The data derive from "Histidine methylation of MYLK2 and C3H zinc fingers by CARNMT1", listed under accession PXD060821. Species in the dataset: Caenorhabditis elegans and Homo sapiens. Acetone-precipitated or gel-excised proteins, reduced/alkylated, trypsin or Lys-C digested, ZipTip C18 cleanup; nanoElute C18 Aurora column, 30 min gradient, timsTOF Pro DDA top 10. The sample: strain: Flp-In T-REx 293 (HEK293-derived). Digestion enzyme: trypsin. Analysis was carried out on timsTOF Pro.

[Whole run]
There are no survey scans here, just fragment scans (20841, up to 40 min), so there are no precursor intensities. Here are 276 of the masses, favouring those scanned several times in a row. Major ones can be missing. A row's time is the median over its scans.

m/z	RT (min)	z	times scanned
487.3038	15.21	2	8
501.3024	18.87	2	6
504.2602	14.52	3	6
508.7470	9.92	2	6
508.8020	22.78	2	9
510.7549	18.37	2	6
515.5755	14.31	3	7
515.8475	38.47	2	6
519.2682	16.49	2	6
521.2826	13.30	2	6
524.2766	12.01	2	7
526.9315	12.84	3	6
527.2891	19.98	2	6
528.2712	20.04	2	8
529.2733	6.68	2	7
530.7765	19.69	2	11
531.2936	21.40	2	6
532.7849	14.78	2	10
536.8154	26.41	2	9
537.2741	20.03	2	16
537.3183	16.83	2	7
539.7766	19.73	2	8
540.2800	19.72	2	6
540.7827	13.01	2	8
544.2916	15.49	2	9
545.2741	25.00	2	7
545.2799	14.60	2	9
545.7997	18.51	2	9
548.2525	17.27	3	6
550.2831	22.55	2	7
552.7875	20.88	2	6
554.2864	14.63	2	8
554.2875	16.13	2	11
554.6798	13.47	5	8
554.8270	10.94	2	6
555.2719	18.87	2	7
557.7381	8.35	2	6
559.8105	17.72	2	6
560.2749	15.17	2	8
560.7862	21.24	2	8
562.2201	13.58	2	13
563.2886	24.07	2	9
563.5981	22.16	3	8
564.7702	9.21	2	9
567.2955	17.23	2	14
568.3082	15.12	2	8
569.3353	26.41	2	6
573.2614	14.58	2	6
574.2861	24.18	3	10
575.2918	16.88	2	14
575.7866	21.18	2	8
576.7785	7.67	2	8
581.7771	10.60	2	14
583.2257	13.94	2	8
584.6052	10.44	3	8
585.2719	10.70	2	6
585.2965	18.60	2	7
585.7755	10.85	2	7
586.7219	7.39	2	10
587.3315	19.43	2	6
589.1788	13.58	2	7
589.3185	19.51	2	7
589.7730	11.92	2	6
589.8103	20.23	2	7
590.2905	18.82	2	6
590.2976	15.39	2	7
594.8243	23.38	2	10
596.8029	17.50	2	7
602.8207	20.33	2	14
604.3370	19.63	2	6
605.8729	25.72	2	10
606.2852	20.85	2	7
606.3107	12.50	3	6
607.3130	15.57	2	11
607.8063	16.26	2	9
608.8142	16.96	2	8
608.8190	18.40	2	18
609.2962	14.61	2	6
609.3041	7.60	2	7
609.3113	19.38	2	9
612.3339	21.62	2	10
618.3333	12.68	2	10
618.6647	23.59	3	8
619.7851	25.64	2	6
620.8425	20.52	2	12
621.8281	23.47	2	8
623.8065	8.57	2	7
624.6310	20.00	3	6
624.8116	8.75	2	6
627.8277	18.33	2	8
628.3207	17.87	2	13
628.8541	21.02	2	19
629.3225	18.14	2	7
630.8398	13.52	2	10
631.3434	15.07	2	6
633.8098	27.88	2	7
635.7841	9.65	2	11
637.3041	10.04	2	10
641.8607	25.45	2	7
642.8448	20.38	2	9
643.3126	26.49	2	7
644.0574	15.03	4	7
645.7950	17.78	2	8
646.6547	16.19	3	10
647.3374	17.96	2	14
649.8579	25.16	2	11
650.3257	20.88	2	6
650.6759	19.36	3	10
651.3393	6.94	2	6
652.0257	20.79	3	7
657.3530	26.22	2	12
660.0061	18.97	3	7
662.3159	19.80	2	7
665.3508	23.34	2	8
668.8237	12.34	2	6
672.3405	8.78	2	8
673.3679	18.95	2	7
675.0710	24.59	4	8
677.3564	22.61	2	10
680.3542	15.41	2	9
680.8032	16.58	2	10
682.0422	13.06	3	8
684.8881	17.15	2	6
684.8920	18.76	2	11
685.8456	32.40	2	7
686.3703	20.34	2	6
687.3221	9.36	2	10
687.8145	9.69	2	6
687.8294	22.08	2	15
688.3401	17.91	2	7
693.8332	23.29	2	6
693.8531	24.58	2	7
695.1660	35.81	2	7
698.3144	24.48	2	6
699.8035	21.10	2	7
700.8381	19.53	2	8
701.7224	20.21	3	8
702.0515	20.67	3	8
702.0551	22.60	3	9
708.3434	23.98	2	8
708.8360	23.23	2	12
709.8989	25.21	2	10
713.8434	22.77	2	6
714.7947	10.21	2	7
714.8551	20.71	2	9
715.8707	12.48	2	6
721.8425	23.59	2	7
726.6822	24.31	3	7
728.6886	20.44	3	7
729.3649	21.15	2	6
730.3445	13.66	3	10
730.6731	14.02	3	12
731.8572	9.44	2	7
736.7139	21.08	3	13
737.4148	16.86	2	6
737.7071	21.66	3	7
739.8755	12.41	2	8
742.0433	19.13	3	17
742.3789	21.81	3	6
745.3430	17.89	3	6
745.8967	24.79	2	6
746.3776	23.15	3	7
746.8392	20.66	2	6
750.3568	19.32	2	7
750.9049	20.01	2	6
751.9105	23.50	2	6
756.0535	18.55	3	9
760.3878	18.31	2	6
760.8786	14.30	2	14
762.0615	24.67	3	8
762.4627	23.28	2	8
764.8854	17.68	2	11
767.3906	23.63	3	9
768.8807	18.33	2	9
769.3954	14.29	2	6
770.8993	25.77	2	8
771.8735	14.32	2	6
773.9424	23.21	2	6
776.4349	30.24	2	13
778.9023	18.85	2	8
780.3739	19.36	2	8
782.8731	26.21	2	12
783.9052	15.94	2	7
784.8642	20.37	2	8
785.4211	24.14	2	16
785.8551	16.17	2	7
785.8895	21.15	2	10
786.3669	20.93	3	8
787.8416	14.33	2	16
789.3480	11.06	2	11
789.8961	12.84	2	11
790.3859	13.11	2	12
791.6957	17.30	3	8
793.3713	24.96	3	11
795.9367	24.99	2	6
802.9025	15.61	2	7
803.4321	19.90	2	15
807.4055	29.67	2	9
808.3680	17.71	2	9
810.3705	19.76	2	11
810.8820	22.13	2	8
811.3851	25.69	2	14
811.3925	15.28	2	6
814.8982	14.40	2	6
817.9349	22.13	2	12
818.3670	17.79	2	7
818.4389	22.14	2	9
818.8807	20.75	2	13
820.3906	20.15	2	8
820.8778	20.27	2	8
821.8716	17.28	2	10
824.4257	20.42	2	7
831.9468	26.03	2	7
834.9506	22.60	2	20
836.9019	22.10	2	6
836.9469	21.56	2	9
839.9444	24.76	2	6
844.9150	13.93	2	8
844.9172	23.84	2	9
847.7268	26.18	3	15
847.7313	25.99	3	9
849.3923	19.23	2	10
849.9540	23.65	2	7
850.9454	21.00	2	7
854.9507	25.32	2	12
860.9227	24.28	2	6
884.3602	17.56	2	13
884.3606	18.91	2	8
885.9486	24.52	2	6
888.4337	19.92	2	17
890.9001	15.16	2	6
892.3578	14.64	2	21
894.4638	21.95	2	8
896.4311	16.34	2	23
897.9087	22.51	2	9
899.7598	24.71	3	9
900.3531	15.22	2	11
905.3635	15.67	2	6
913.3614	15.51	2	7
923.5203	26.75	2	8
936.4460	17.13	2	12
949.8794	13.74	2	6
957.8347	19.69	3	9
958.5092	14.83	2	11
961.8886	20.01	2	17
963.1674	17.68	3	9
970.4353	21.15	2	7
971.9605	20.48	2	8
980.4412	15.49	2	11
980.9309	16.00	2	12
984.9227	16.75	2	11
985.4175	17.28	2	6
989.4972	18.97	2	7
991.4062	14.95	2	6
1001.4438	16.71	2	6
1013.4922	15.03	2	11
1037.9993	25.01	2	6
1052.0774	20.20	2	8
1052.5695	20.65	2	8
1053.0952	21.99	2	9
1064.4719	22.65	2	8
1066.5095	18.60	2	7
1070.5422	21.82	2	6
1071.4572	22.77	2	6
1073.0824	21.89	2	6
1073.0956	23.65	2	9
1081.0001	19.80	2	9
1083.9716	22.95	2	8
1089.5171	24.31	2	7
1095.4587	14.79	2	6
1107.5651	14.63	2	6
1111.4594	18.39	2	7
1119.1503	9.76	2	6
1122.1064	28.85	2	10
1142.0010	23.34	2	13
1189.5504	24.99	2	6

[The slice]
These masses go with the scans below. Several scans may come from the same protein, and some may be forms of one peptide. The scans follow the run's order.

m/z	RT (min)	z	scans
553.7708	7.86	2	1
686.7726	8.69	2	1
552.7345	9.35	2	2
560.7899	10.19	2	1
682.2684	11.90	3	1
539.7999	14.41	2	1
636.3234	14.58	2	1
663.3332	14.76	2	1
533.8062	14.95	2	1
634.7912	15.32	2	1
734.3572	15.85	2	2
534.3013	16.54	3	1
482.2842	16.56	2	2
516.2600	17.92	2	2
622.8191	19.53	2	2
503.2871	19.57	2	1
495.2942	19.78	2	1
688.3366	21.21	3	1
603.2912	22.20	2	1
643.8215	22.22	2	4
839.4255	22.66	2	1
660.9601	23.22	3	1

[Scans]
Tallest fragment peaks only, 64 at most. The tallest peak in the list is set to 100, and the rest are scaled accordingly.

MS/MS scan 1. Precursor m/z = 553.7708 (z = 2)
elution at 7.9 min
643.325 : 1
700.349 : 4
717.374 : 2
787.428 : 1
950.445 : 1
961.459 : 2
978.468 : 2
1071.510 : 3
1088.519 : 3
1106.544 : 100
Potential peptides:
* GAGGFGGGGGTRR	about even
Protein: THO complex subunit 4 (ALYREF, Q86V81, Homo sapiens), if the peptide is right
What each peak is: {"717.37": "y8", "978.47": "y11", "643.33": "y7-NH3", "700.35": "y8-NH3", "961.46": "y11-NH3", "1106.54": "precursor"}

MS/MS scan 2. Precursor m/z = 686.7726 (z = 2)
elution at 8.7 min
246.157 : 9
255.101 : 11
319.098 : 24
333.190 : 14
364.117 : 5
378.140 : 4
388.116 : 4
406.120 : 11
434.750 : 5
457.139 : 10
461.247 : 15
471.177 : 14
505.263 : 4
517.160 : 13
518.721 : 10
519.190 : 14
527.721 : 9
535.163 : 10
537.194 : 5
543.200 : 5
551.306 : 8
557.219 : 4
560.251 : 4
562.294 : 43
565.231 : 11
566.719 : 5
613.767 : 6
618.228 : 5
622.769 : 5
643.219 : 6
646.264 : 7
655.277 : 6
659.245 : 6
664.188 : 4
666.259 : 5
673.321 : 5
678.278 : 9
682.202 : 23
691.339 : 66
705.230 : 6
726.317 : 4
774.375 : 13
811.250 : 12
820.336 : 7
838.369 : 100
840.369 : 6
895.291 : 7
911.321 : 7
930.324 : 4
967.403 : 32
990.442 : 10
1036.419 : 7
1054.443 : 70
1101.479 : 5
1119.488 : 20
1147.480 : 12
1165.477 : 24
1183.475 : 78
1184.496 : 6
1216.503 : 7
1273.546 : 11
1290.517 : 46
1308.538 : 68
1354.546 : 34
Potential peptides:
* [+42.0106]-M[+15.9949]ESEM[+15.9949]ETQSAR	almost certain
Protein: RNA-binding protein PNO1 (PNO1, Q9NRX1, Homo sapiens)
What each peak is: {"246.16": "y2", "333.19": "y3", "461.25": "y4", "562.29": "y5", "691.34": "y6", "838.37": "y7", "967.40": "y8", "1054.44": "y9", "527.72": "y9++", "1183.48": "y10", "319.10": "b2", "406.12": "b3", "535.16": "b4", "682.20": "b5", "811.25": "b6", "673.32": "y6-H2O", "774.38": "y7-CH4SO", "990.44": "y9-CH4SO", "1036.42": "y9-H2O", "518.72": "y9-H2O++", "1119.49": "y10-CH4SO", "1165.48": "y10-H2O", "388.12": "b3-H2O", "517.16": "b4-H2O", "664.19": "b5-H2O", "378.14": "a3", "364.12": "SEM[+15.9949] internal"}

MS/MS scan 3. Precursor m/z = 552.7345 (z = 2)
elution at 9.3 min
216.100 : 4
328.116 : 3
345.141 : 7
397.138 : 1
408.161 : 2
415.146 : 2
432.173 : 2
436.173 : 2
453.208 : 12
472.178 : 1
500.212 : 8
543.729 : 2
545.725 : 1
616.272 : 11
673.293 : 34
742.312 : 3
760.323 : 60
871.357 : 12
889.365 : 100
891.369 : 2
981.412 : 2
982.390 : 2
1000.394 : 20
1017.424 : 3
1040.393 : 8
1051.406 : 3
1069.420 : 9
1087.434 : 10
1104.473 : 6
Potential peptides:
* SQESGYYDR	almost certain
Protein: Matrin-3 (MATR3, P43243, Homo sapiens)
What each peak is: {"453.21": "y3", "616.27": "y4", "673.29": "y5", "760.32": "y6", "889.37": "y7", "1017.42": "y8", "216.10": "b2", "345.14": "b3", "432.17": "b4", "742.31": "y6-H2O", "871.36": "y7-H2O", "1000.39": "y8-NH3", "500.21": "y8-H2O++", "328.12": "b3-NH3", "415.15": "b4-NH3", "543.73": "precursor-H2O++"}

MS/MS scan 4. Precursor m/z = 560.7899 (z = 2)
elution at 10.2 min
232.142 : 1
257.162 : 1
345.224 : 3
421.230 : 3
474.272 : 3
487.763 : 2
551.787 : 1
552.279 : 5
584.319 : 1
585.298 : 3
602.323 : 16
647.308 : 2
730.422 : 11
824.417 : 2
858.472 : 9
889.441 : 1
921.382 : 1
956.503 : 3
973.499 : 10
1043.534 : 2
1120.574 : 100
Potential peptides:
* FDQKQELGR	almost certain
Protein: Matrin-3 (MATR3, P43243, Homo sapiens)
What each peak is: {"232.14": "y2", "345.22": "y3", "474.27": "y4", "602.32": "y5", "730.42": "y6", "858.47": "y7", "973.50": "y8", "647.31": "b5", "889.44": "b7", "584.32": "y5-H2O", "585.30": "y5-NH3", "421.23": "y7-NH3++", "551.79": "precursor-H2O++", "552.28": "precursor-NH3++", "1120.57": "precursor"}

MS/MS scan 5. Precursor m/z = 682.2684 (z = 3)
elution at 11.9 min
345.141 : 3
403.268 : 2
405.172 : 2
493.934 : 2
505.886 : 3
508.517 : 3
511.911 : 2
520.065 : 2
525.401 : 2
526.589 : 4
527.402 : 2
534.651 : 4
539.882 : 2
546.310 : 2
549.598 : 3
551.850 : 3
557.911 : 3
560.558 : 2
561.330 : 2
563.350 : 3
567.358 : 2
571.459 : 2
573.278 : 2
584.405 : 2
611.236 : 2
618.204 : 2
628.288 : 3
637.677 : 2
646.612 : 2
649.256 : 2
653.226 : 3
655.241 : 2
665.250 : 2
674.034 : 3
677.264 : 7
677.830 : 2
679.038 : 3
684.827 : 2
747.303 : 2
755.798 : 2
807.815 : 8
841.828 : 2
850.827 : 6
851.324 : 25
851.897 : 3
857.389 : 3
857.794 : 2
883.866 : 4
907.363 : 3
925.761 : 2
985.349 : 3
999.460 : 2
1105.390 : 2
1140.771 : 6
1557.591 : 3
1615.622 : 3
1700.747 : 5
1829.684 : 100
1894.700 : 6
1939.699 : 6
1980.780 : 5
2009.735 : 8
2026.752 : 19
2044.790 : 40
Potential peptides:
* SQESGYYDRM[+15.9949]DYEDDR	about even
Protein: Matrin-3 (MATR3, P43243, Homo sapiens), if the peptide is right
What each peak is: {"405.17": "y3", "850.83": "y13++", "1829.68": "y14", "345.14": "b3", "841.83": "y13-H2O++", "2044.79": "precursor"}

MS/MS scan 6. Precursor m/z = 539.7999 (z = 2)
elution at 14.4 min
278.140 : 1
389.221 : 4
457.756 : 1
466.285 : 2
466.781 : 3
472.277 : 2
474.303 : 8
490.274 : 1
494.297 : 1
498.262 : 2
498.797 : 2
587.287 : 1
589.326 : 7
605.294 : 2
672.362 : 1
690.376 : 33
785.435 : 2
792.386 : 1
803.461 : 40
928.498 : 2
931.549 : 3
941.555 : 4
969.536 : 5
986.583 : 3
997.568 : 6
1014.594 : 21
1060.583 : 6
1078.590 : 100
Potential peptides:
* M[+15.9949]KLTDSVLR	almost certain
Protein: WD repeat-containing protein 82 (WDR82, Q6UXN9, Homo sapiens)
What each peak is: {"474.30": "y4", "589.33": "y5", "690.38": "y6", "803.46": "y7", "931.55": "y8", "466.29": "y8++", "389.22": "b3", "490.27": "b4", "605.29": "b5", "672.36": "y6-H2O", "587.29": "b5-H2O", "1078.59": "precursor"}

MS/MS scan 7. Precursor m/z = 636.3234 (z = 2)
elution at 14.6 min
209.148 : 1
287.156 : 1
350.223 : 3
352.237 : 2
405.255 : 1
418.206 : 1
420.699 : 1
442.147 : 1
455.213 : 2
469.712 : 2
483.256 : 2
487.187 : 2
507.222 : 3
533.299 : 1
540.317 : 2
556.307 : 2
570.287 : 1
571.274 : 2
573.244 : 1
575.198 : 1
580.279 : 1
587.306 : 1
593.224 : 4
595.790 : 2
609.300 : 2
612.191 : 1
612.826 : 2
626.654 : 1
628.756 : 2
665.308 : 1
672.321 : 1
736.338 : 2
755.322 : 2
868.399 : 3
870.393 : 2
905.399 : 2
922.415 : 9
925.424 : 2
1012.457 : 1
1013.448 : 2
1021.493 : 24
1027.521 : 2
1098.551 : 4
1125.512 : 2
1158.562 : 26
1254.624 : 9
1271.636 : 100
Potential peptides:
* IHVW[+31.9898]NGESGIK	more likely than not
Protein: WD repeat-containing protein 82 (WDR82, Q6UXN9, Homo sapiens), if the peptide is right
What each peak is: {"533.30": "y5", "922.42": "y8", "1021.49": "y9", "1158.56": "y10", "350.22": "b3", "868.40": "b7", "1012.46": "b9", "1125.51": "b10", "905.40": "y8-NH3", "571.27": "y10-NH3++", "665.31": "b5-NH3", "469.71": "b8-NH3++"}

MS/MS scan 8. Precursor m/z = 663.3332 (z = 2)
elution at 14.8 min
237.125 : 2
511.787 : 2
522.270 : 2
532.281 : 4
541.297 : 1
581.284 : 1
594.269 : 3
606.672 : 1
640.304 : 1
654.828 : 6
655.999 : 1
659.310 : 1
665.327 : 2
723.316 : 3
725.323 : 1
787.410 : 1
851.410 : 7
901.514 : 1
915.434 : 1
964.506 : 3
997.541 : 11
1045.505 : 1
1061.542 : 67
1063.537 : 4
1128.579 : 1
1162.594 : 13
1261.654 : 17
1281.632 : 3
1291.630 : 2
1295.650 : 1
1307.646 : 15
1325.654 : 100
Potential peptides:
* YTPLKENWM[+15.9949]K	almost certain
Protein: RNA-binding protein PNO1 (PNO1, Q9NRX1, Homo sapiens)
What each peak is: {"594.27": "y4", "723.32": "y5", "851.41": "y6", "964.51": "y7", "1061.54": "y8", "1162.59": "y9", "787.41": "y6-CH4SO", "522.27": "y8-H2O++", "581.28": "b9-H2O++", "237.13": "a2", "654.83": "precursor-NH3++", "1325.65": "precursor"}

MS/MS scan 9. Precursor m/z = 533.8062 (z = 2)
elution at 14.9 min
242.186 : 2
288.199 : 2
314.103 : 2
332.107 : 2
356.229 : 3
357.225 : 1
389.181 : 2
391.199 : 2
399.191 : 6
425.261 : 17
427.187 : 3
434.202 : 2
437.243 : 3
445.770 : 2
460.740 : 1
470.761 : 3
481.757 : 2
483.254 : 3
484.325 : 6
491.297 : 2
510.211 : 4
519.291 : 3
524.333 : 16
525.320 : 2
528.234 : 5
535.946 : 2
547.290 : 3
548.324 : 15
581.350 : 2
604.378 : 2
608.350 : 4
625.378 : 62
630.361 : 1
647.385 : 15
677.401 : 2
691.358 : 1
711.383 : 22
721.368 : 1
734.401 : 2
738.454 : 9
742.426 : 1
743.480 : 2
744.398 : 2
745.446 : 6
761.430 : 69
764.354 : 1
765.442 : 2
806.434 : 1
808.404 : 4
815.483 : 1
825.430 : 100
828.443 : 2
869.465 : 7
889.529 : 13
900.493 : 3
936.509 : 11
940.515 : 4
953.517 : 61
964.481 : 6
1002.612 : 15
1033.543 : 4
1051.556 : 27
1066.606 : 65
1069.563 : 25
Potential peptides:
* IKNYILM[+15.9949]R	almost certain
Protein: Matrin-3 (MATR3, P43243, Homo sapiens)
What each peak is: {"548.32": "y4", "711.38": "y5", "825.43": "y6", "953.52": "y7", "242.19": "b2", "356.23": "b3", "519.29": "b4", "745.45": "b6", "484.33": "y4-CH4SO", "647.39": "y5-CH4SO", "761.43": "y6-CH4SO", "808.40": "y6-NH3", "889.53": "y7-CH4SO", "936.51": "y7-NH3", "491.30": "a4", "1066.61": "precursor", "391.20": "NYI internal"}

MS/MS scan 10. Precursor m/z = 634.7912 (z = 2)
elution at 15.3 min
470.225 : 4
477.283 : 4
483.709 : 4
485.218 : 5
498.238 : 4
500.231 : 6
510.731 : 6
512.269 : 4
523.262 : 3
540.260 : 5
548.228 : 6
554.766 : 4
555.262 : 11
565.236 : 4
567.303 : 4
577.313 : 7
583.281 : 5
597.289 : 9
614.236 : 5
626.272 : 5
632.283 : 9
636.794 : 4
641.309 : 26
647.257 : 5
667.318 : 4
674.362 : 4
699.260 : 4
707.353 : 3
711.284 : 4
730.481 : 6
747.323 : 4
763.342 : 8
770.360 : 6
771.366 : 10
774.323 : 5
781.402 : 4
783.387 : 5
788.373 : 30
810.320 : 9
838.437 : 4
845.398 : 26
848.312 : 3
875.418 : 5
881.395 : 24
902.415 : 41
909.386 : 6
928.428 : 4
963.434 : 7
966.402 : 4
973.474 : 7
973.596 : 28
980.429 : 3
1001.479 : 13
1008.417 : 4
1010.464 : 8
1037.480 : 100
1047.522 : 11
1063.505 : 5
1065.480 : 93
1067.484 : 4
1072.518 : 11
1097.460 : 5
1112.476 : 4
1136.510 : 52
Potential peptides:
* GVVM[+15.9949]HTFGGYAN	highly likely
Protein: WD repeat-containing protein 82 (WDR82, Q6UXN9, Homo sapiens)
What each peak is: {"1112.48": "y10", "540.26": "b5", "641.31": "b6", "788.37": "b7", "845.40": "b8", "902.42": "b9", "1065.48": "b10", "1136.51": "b11", "548.23": "y10-NH3++", "770.36": "b7-H2O", "781.40": "b8-CH4SO", "1001.48": "b10-CH4SO", "1072.52": "b11-CH4SO", "1037.48": "a10", "626.27": "precursor-NH3++", "485.22": "VM[+15.9949]HT internal"}

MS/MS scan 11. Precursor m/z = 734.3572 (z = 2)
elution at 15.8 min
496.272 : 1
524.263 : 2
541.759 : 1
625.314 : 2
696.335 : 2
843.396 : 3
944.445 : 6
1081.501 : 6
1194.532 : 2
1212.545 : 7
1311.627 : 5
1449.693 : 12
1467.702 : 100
Potential peptides:
* GVVMHTFGGYANSK	highly likely
Protein: WD repeat-containing protein 82 (WDR82, Q6UXN9, Homo sapiens)
What each peak is: {"696.34": "y7", "843.40": "y8", "944.45": "y9", "1081.50": "y10", "1212.55": "y11", "1311.63": "y12", "524.26": "b5", "625.31": "b6", "1194.53": "y11-H2O", "496.27": "a5", "1467.70": "precursor"}

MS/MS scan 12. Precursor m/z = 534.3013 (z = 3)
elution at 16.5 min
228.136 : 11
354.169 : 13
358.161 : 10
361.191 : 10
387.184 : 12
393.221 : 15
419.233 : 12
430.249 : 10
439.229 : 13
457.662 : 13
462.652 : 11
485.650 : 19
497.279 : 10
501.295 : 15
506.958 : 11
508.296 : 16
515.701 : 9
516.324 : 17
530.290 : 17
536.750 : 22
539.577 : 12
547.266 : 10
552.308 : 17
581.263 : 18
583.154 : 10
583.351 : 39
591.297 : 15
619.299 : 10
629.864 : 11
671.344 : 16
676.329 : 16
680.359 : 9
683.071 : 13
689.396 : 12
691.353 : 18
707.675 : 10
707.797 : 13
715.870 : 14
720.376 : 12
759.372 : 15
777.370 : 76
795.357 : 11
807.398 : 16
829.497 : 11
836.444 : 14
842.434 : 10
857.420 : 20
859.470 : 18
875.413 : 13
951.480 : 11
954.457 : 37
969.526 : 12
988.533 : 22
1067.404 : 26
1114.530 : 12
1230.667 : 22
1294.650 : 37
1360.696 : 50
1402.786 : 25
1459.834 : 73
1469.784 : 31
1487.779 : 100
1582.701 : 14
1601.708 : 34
Potential peptides:
* IKEELEDLNKEIK	highly likely
Protein: Syntaxin-2 (STX2, P32856, Homo sapiens)
What each peak is: {"430.25": "y7++", "988.53": "y8", "1230.67": "y10", "680.36": "y11++", "1487.78": "y12", "857.42": "b7", "671.34": "b11++", "1469.78": "y12-H2O"}

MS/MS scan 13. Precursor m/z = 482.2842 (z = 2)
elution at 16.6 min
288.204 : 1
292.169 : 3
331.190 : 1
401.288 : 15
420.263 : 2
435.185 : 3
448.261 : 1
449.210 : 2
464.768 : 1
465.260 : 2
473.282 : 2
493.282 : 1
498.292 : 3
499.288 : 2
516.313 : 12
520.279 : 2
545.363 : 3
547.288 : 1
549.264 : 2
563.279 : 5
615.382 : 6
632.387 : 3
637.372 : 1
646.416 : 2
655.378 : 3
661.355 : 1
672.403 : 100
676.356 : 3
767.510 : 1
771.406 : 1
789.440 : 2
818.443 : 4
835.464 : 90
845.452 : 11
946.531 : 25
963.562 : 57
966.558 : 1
Potential peptides:
* KYGVDLIR	almost certain
Protein: WD repeat-containing protein 82 (WDR82, Q6UXN9, Homo sapiens)
What each peak is: {"288.20": "y2", "401.29": "y3", "516.31": "y4", "615.38": "y5", "672.40": "y6", "835.46": "y7", "292.17": "b2", "448.26": "b4", "563.28": "b5", "676.36": "b6", "789.44": "b7", "499.29": "y4-NH3", "655.38": "y6-NH3", "818.44": "y7-NH3", "420.26": "a4", "473.28": "precursor-H2O++", "963.56": "precursor", "435.19": "YGVD internal"}

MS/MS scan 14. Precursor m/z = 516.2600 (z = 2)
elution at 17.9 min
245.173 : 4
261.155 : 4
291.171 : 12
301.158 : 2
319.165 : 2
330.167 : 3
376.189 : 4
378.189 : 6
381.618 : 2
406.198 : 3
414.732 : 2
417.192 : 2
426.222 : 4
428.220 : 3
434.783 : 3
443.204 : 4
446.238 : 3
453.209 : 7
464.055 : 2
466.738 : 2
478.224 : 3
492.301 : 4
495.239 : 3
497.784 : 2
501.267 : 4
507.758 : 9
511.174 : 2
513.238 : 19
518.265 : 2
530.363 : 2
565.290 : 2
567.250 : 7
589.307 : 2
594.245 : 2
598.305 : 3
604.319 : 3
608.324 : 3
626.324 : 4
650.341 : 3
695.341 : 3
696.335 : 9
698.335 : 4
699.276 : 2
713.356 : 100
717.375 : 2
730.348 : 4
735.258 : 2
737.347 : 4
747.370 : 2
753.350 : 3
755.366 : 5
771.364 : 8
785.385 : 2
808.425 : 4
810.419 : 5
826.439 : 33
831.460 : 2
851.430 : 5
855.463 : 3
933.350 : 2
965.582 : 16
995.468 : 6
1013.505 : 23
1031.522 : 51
Potential peptides:
* [+42.0106]-YLSLHDNK	highly likely
Protein: WD repeat-containing protein 82 (WDR82, Q6UXN9, Homo sapiens)
What each peak is: {"261.16": "y2", "513.24": "y4", "626.32": "y5", "713.36": "y6", "826.44": "y7", "319.17": "b2", "406.20": "b3", "771.36": "b6", "443.20": "b7++", "695.34": "y6-H2O", "696.34": "y6-NH3", "808.43": "y7-H2O", "301.16": "b2-H2O", "501.27": "b4-H2O", "753.35": "b6-H2O", "291.17": "a2", "453.21": "SLHD internal"}

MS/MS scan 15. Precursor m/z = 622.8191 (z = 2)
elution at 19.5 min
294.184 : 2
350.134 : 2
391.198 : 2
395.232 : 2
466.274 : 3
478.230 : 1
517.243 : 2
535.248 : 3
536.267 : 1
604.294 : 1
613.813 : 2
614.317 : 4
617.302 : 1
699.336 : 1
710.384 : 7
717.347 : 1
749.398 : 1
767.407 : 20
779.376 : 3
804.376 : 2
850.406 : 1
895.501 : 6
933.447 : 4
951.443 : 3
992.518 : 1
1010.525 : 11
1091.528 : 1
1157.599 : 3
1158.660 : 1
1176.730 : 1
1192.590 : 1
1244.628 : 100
Potential peptides:
* SFDKGPFATFK	almost certain
Protein: WD repeat-containing protein 82 (WDR82, Q6UXN9, Homo sapiens)
What each peak is: {"294.18": "y2", "395.23": "y3", "466.27": "y4", "710.38": "y6", "767.41": "y7", "895.50": "y8", "1010.53": "y9", "1157.60": "y10", "350.13": "b3", "478.23": "b4", "535.25": "b5", "779.38": "b7", "850.41": "b8", "951.44": "b9", "749.40": "y7-H2O", "992.52": "y9-H2O", "517.24": "b5-H2O", "933.45": "b9-H2O", "613.81": "precursor-H2O++", "614.32": "precursor-NH3++", "1244.63": "precursor", "391.20": "FDK internal"}

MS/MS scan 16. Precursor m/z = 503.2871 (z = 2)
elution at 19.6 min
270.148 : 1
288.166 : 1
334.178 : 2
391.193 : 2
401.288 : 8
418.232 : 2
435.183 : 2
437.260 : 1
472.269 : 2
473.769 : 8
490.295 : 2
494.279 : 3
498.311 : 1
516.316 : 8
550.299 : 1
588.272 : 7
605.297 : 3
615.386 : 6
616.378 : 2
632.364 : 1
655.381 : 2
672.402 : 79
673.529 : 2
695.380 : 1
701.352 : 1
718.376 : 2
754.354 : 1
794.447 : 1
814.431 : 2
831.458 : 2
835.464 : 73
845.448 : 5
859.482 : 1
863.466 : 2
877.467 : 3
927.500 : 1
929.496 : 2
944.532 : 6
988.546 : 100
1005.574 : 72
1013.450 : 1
Relative to scan 13, this peptide measures about 42.01 Da heavier. The peaks in common include that scan's y3, y4, y5, y6 and y7. Shifted by that mass: scan 13's b2 to 334.18, b5 to 605.30, b6 to 718.38, b7 to 831.46.
Potential peptides:
* [+42.0106]-KYGVDLIR	highly likely
Protein: WD repeat-containing protein 82 (WDR82, Q6UXN9, Homo sapiens)
What each peak is: {"401.29": "y3", "516.32": "y4", "615.39": "y5", "672.40": "y6", "835.46": "y7", "418.23": "y7++", "334.18": "b2", "391.19": "b3", "605.30": "b5", "718.38": "b6", "831.46": "b7", "498.31": "y4-H2O", "655.38": "y6-NH3", "588.27": "b5-NH3", "701.35": "b6-NH3", "814.43": "b7-NH3", "494.28": "precursor-H2O++", "1005.57": "precursor"}

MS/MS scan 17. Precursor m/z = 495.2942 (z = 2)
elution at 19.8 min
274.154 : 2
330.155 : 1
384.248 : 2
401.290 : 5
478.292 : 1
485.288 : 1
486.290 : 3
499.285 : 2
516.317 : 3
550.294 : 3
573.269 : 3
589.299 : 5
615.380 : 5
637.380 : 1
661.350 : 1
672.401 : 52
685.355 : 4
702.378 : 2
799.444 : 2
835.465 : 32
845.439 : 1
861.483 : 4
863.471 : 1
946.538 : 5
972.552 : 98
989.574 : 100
Compared with scan 13, this peptide measures about 26.02 Da heavier. The peaks in common include scan 13's y3, y4, y5, y6 and y7. Shifted by that mass: scan 13's b5 to 589.30, b6 to 702.38.
Potential peptides:
* [+26.0157]-KYGVDLIR	more likely than not
Protein: WD repeat-containing protein 82 (WDR82, Q6UXN9, Homo sapiens), if the peptide is right
What each peak is: {"401.29": "y3", "516.32": "y4", "615.38": "y5", "672.40": "y6", "835.47": "y7", "589.30": "b5", "702.38": "b6", "499.29": "y4-NH3", "685.36": "b6-NH3", "486.29": "precursor-H2O++", "989.57": "precursor"}

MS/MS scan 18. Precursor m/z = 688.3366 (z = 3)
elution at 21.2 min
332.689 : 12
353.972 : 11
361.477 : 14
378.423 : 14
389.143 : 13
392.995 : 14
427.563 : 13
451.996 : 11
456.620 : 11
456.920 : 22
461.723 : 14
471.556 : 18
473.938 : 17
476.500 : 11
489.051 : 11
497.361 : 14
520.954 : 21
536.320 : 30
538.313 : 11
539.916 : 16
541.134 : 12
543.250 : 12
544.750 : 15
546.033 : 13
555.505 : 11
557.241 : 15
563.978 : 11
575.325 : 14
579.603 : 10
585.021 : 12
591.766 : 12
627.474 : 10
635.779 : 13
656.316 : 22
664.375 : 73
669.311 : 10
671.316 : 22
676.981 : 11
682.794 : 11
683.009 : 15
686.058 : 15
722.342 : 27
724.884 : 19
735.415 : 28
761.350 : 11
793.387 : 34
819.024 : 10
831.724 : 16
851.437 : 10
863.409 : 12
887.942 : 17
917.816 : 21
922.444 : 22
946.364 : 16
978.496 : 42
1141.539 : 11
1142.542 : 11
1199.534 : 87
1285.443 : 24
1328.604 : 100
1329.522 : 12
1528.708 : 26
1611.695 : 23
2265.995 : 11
Potential peptides:
* KFVEAM[+15.9949]AEYNEAQTLFR	almost certain
Protein: Syntaxin-2 (STX2, P32856, Homo sapiens)
What each peak is: {"536.32": "y4", "664.38": "y5", "332.69": "y5++", "735.42": "y6", "978.50": "y8", "671.32": "y11++", "575.33": "b5", "722.34": "b6", "793.39": "b7", "922.44": "b8", "461.72": "b8++", "543.25": "b9++", "1199.53": "b10", "1328.60": "b11", "591.77": "b10-NH3++", "1611.70": "b14-NH3"}

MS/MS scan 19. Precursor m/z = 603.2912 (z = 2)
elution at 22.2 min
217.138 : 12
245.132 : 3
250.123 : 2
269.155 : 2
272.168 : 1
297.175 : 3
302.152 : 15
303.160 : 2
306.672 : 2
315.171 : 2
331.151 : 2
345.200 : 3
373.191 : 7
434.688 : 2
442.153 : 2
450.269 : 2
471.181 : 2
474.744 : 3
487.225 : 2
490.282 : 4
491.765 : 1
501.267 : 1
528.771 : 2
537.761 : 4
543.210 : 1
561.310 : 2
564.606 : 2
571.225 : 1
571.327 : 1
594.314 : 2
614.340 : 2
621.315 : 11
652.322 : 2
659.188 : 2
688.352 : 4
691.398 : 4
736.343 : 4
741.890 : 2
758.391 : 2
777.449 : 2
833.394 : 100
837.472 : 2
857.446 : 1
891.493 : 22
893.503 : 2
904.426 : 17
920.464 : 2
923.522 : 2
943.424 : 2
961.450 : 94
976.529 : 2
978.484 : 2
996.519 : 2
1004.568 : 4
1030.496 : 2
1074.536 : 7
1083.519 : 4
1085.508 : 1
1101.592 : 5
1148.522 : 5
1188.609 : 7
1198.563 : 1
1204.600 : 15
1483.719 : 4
Potential peptides: unassigned

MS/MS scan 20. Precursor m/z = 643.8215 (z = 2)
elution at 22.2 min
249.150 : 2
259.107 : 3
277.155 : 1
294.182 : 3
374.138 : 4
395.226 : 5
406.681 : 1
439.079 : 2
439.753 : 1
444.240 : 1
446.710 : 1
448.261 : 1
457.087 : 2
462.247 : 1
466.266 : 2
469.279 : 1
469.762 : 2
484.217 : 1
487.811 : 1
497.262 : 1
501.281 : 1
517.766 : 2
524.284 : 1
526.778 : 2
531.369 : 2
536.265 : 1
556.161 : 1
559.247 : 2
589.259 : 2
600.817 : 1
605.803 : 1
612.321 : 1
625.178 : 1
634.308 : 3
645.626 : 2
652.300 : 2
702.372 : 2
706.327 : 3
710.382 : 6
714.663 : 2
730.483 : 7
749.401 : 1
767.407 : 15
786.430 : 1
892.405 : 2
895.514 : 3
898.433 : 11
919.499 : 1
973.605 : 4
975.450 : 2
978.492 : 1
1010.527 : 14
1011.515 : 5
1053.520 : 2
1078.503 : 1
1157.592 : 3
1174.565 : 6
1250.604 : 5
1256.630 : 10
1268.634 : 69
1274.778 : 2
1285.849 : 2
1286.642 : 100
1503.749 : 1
Against scan 15, this peptide measures about 42.00 Da heavier. The peaks in common include scan 15's y2, y3, y4, y6, y7, y8, y9 and y10. Moved by the same mass: scan 15's b8 to 892.41.
Potential peptides:
* [+42.0106]-SFDKGPFATFK	highly likely
Protein: WD repeat-containing protein 82 (WDR82, Q6UXN9, Homo sapiens)
What each peak is: {"294.18": "y2", "395.23": "y3", "466.27": "y4", "710.38": "y6", "767.41": "y7", "895.51": "y8", "448.26": "y8++", "1010.53": "y9", "1157.59": "y10", "892.41": "b8", "446.71": "b8++", "277.16": "y2-NH3", "749.40": "y7-H2O", "497.26": "y9-NH3++", "259.11": "b2-H2O", "374.14": "b3-H2O", "559.25": "b5-H2O", "975.45": "b9-H2O", "1286.64": "precursor"}

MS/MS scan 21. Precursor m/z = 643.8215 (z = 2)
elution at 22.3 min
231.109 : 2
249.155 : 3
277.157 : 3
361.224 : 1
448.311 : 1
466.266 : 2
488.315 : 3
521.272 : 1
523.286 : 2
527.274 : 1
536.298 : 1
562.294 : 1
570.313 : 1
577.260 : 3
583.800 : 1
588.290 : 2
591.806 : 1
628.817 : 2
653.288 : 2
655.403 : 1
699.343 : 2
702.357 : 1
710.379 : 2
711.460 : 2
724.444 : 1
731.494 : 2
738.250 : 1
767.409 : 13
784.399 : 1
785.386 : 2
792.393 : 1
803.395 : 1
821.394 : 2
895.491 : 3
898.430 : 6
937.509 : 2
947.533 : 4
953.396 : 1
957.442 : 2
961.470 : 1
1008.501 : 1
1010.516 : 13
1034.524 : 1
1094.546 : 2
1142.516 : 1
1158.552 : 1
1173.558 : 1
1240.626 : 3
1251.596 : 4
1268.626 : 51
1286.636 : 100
Potential peptides:
* [+42.0106]-SFDKGPFATFK	less likely
Protein: WD repeat-containing protein 82 (WDR82, Q6UXN9, Homo sapiens), if the peptide is right
What each peak is: {"466.27": "y4", "710.38": "y6", "767.41": "y7", "895.49": "y8", "1010.52": "y9", "577.26": "b5", "821.39": "b7", "277.16": "y2-NH3", "1286.64": "precursor"}

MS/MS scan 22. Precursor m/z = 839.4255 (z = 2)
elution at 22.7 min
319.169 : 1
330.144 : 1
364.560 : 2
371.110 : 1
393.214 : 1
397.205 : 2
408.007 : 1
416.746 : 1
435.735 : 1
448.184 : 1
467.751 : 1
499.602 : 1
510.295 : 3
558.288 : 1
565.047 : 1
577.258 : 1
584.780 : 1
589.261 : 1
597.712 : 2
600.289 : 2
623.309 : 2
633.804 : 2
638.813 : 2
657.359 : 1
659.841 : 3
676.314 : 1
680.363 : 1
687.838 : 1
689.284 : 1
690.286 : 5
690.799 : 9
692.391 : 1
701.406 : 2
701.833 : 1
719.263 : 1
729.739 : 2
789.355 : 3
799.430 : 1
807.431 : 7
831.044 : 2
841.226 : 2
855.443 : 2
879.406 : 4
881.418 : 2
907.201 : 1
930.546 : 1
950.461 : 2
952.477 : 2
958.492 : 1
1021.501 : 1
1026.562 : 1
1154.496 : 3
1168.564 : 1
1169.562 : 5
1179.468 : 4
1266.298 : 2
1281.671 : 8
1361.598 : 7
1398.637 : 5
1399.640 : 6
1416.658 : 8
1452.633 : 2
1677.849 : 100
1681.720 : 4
Potential peptides:
* PEGLIFAAGVNSEM[+15.9949]VK	more likely than not
Protein: WD repeat-containing protein 82 (WDR82, Q6UXN9, Homo sapiens), if the peptide is right
What each peak is: {"393.21": "y3", "950.46": "y9", "1021.50": "y10", "1168.56": "y11", "584.78": "y11++", "1281.67": "y12", "397.21": "b4", "510.30": "b5", "657.36": "b6", "799.43": "b8", "807.43": "precursor-CH4SO++", "1677.85": "precursor"}

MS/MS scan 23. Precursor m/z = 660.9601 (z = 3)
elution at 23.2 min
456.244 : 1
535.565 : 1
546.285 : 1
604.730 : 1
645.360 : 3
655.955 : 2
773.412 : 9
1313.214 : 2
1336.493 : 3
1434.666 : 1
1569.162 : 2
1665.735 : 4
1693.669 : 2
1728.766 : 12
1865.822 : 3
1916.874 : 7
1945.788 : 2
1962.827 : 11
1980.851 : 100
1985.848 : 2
Potential peptides:
* DHFM[+15.9949]DDFFHQVEEIR	almost certain
Protein: Syntaxin-2 (STX2, P32856, Homo sapiens)
What each peak is: {"546.29": "y4", "645.36": "y5", "773.41": "y6", "1434.67": "y11", "1728.77": "y13", "1865.82": "y14", "604.73": "b9++", "1336.49": "b10", "1693.67": "b13", "1980.85": "precursor"}

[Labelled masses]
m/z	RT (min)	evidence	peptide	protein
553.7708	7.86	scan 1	GAGGFGGGGGTRR (uncertain)	ALYREF, if the peptide is right
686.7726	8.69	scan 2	[+42.0106]-M[+15.9949]ESEM[+15.9949]ETQSAR	PNO1
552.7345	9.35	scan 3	SQESGYYDR	MATR3
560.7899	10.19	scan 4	FDQKQELGR	MATR3
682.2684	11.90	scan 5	SQESGYYDRM[+15.9949]DYEDDR (uncertain)	MATR3, if the peptide is right
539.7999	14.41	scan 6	M[+15.9949]KLTDSVLR	WDR82
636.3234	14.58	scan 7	IHVW[+31.9898]NGESGIK (uncertain)	WDR82, if the peptide is right
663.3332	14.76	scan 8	YTPLKENWM[+15.9949]K	PNO1
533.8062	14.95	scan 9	IKNYILM[+15.9949]R	MATR3
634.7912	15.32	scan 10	GVVM[+15.9949]HTFGGYAN	WDR82
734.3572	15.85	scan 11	GVVMHTFGGYANSK	WDR82
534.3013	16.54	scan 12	IKEELEDLNKEIK	STX2
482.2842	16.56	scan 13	KYGVDLIR	WDR82
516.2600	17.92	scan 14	[+42.0106]-YLSLHDNK	WDR82
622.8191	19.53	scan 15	SFDKGPFATFK	WDR82
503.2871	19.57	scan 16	[+42.0106]-KYGVDLIR	WDR82
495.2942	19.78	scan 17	[+26.0157]-KYGVDLIR (uncertain)	WDR82, if the peptide is right
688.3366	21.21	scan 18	KFVEAM[+15.9949]AEYNEAQTLFR	STX2
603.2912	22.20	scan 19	unknown	-
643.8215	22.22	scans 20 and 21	[+42.0106]-SFDKGPFATFK	WDR82
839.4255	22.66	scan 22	PEGLIFAAGVNSEM[+15.9949]VK (uncertain)	WDR82, if the peptide is right
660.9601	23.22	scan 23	DHFM[+15.9949]DDFFHQVEEIR	STX2

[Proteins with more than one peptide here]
- Scans 2 and 8: 2 peptides of RNA-binding protein PNO1 (PNO1, Q9NRX1, Homo sapiens). These scans cover residues 1-11 and 85-94 of its 252 residues.
- Scans 3, 4 and 9: 3 peptides of Matrin-3 (MATR3, P43243, Homo sapiens). These scans cover residues 208-216, 488-496 and 523-530 of its 847 residues. Scan 5 may belong here too.
- Scans 6, 10, 11, 13, 14, 15, 16 and 20: 6 peptides of WD repeat-containing protein 82 (WDR82, Q6UXN9, Homo sapiens). These scans cover residues 1-9, 63-70, 91-98, 178-188 and 226-239 of its 313 residues. Scans 7, 17, 21 and 22 may belong here too.
- Scans 12, 18 and 23: 3 peptides of Syntaxin-2 (STX2, P32856, Homo sapiens). These scans cover residues 26-40, 70-82 and 125-141 of its 288 residues.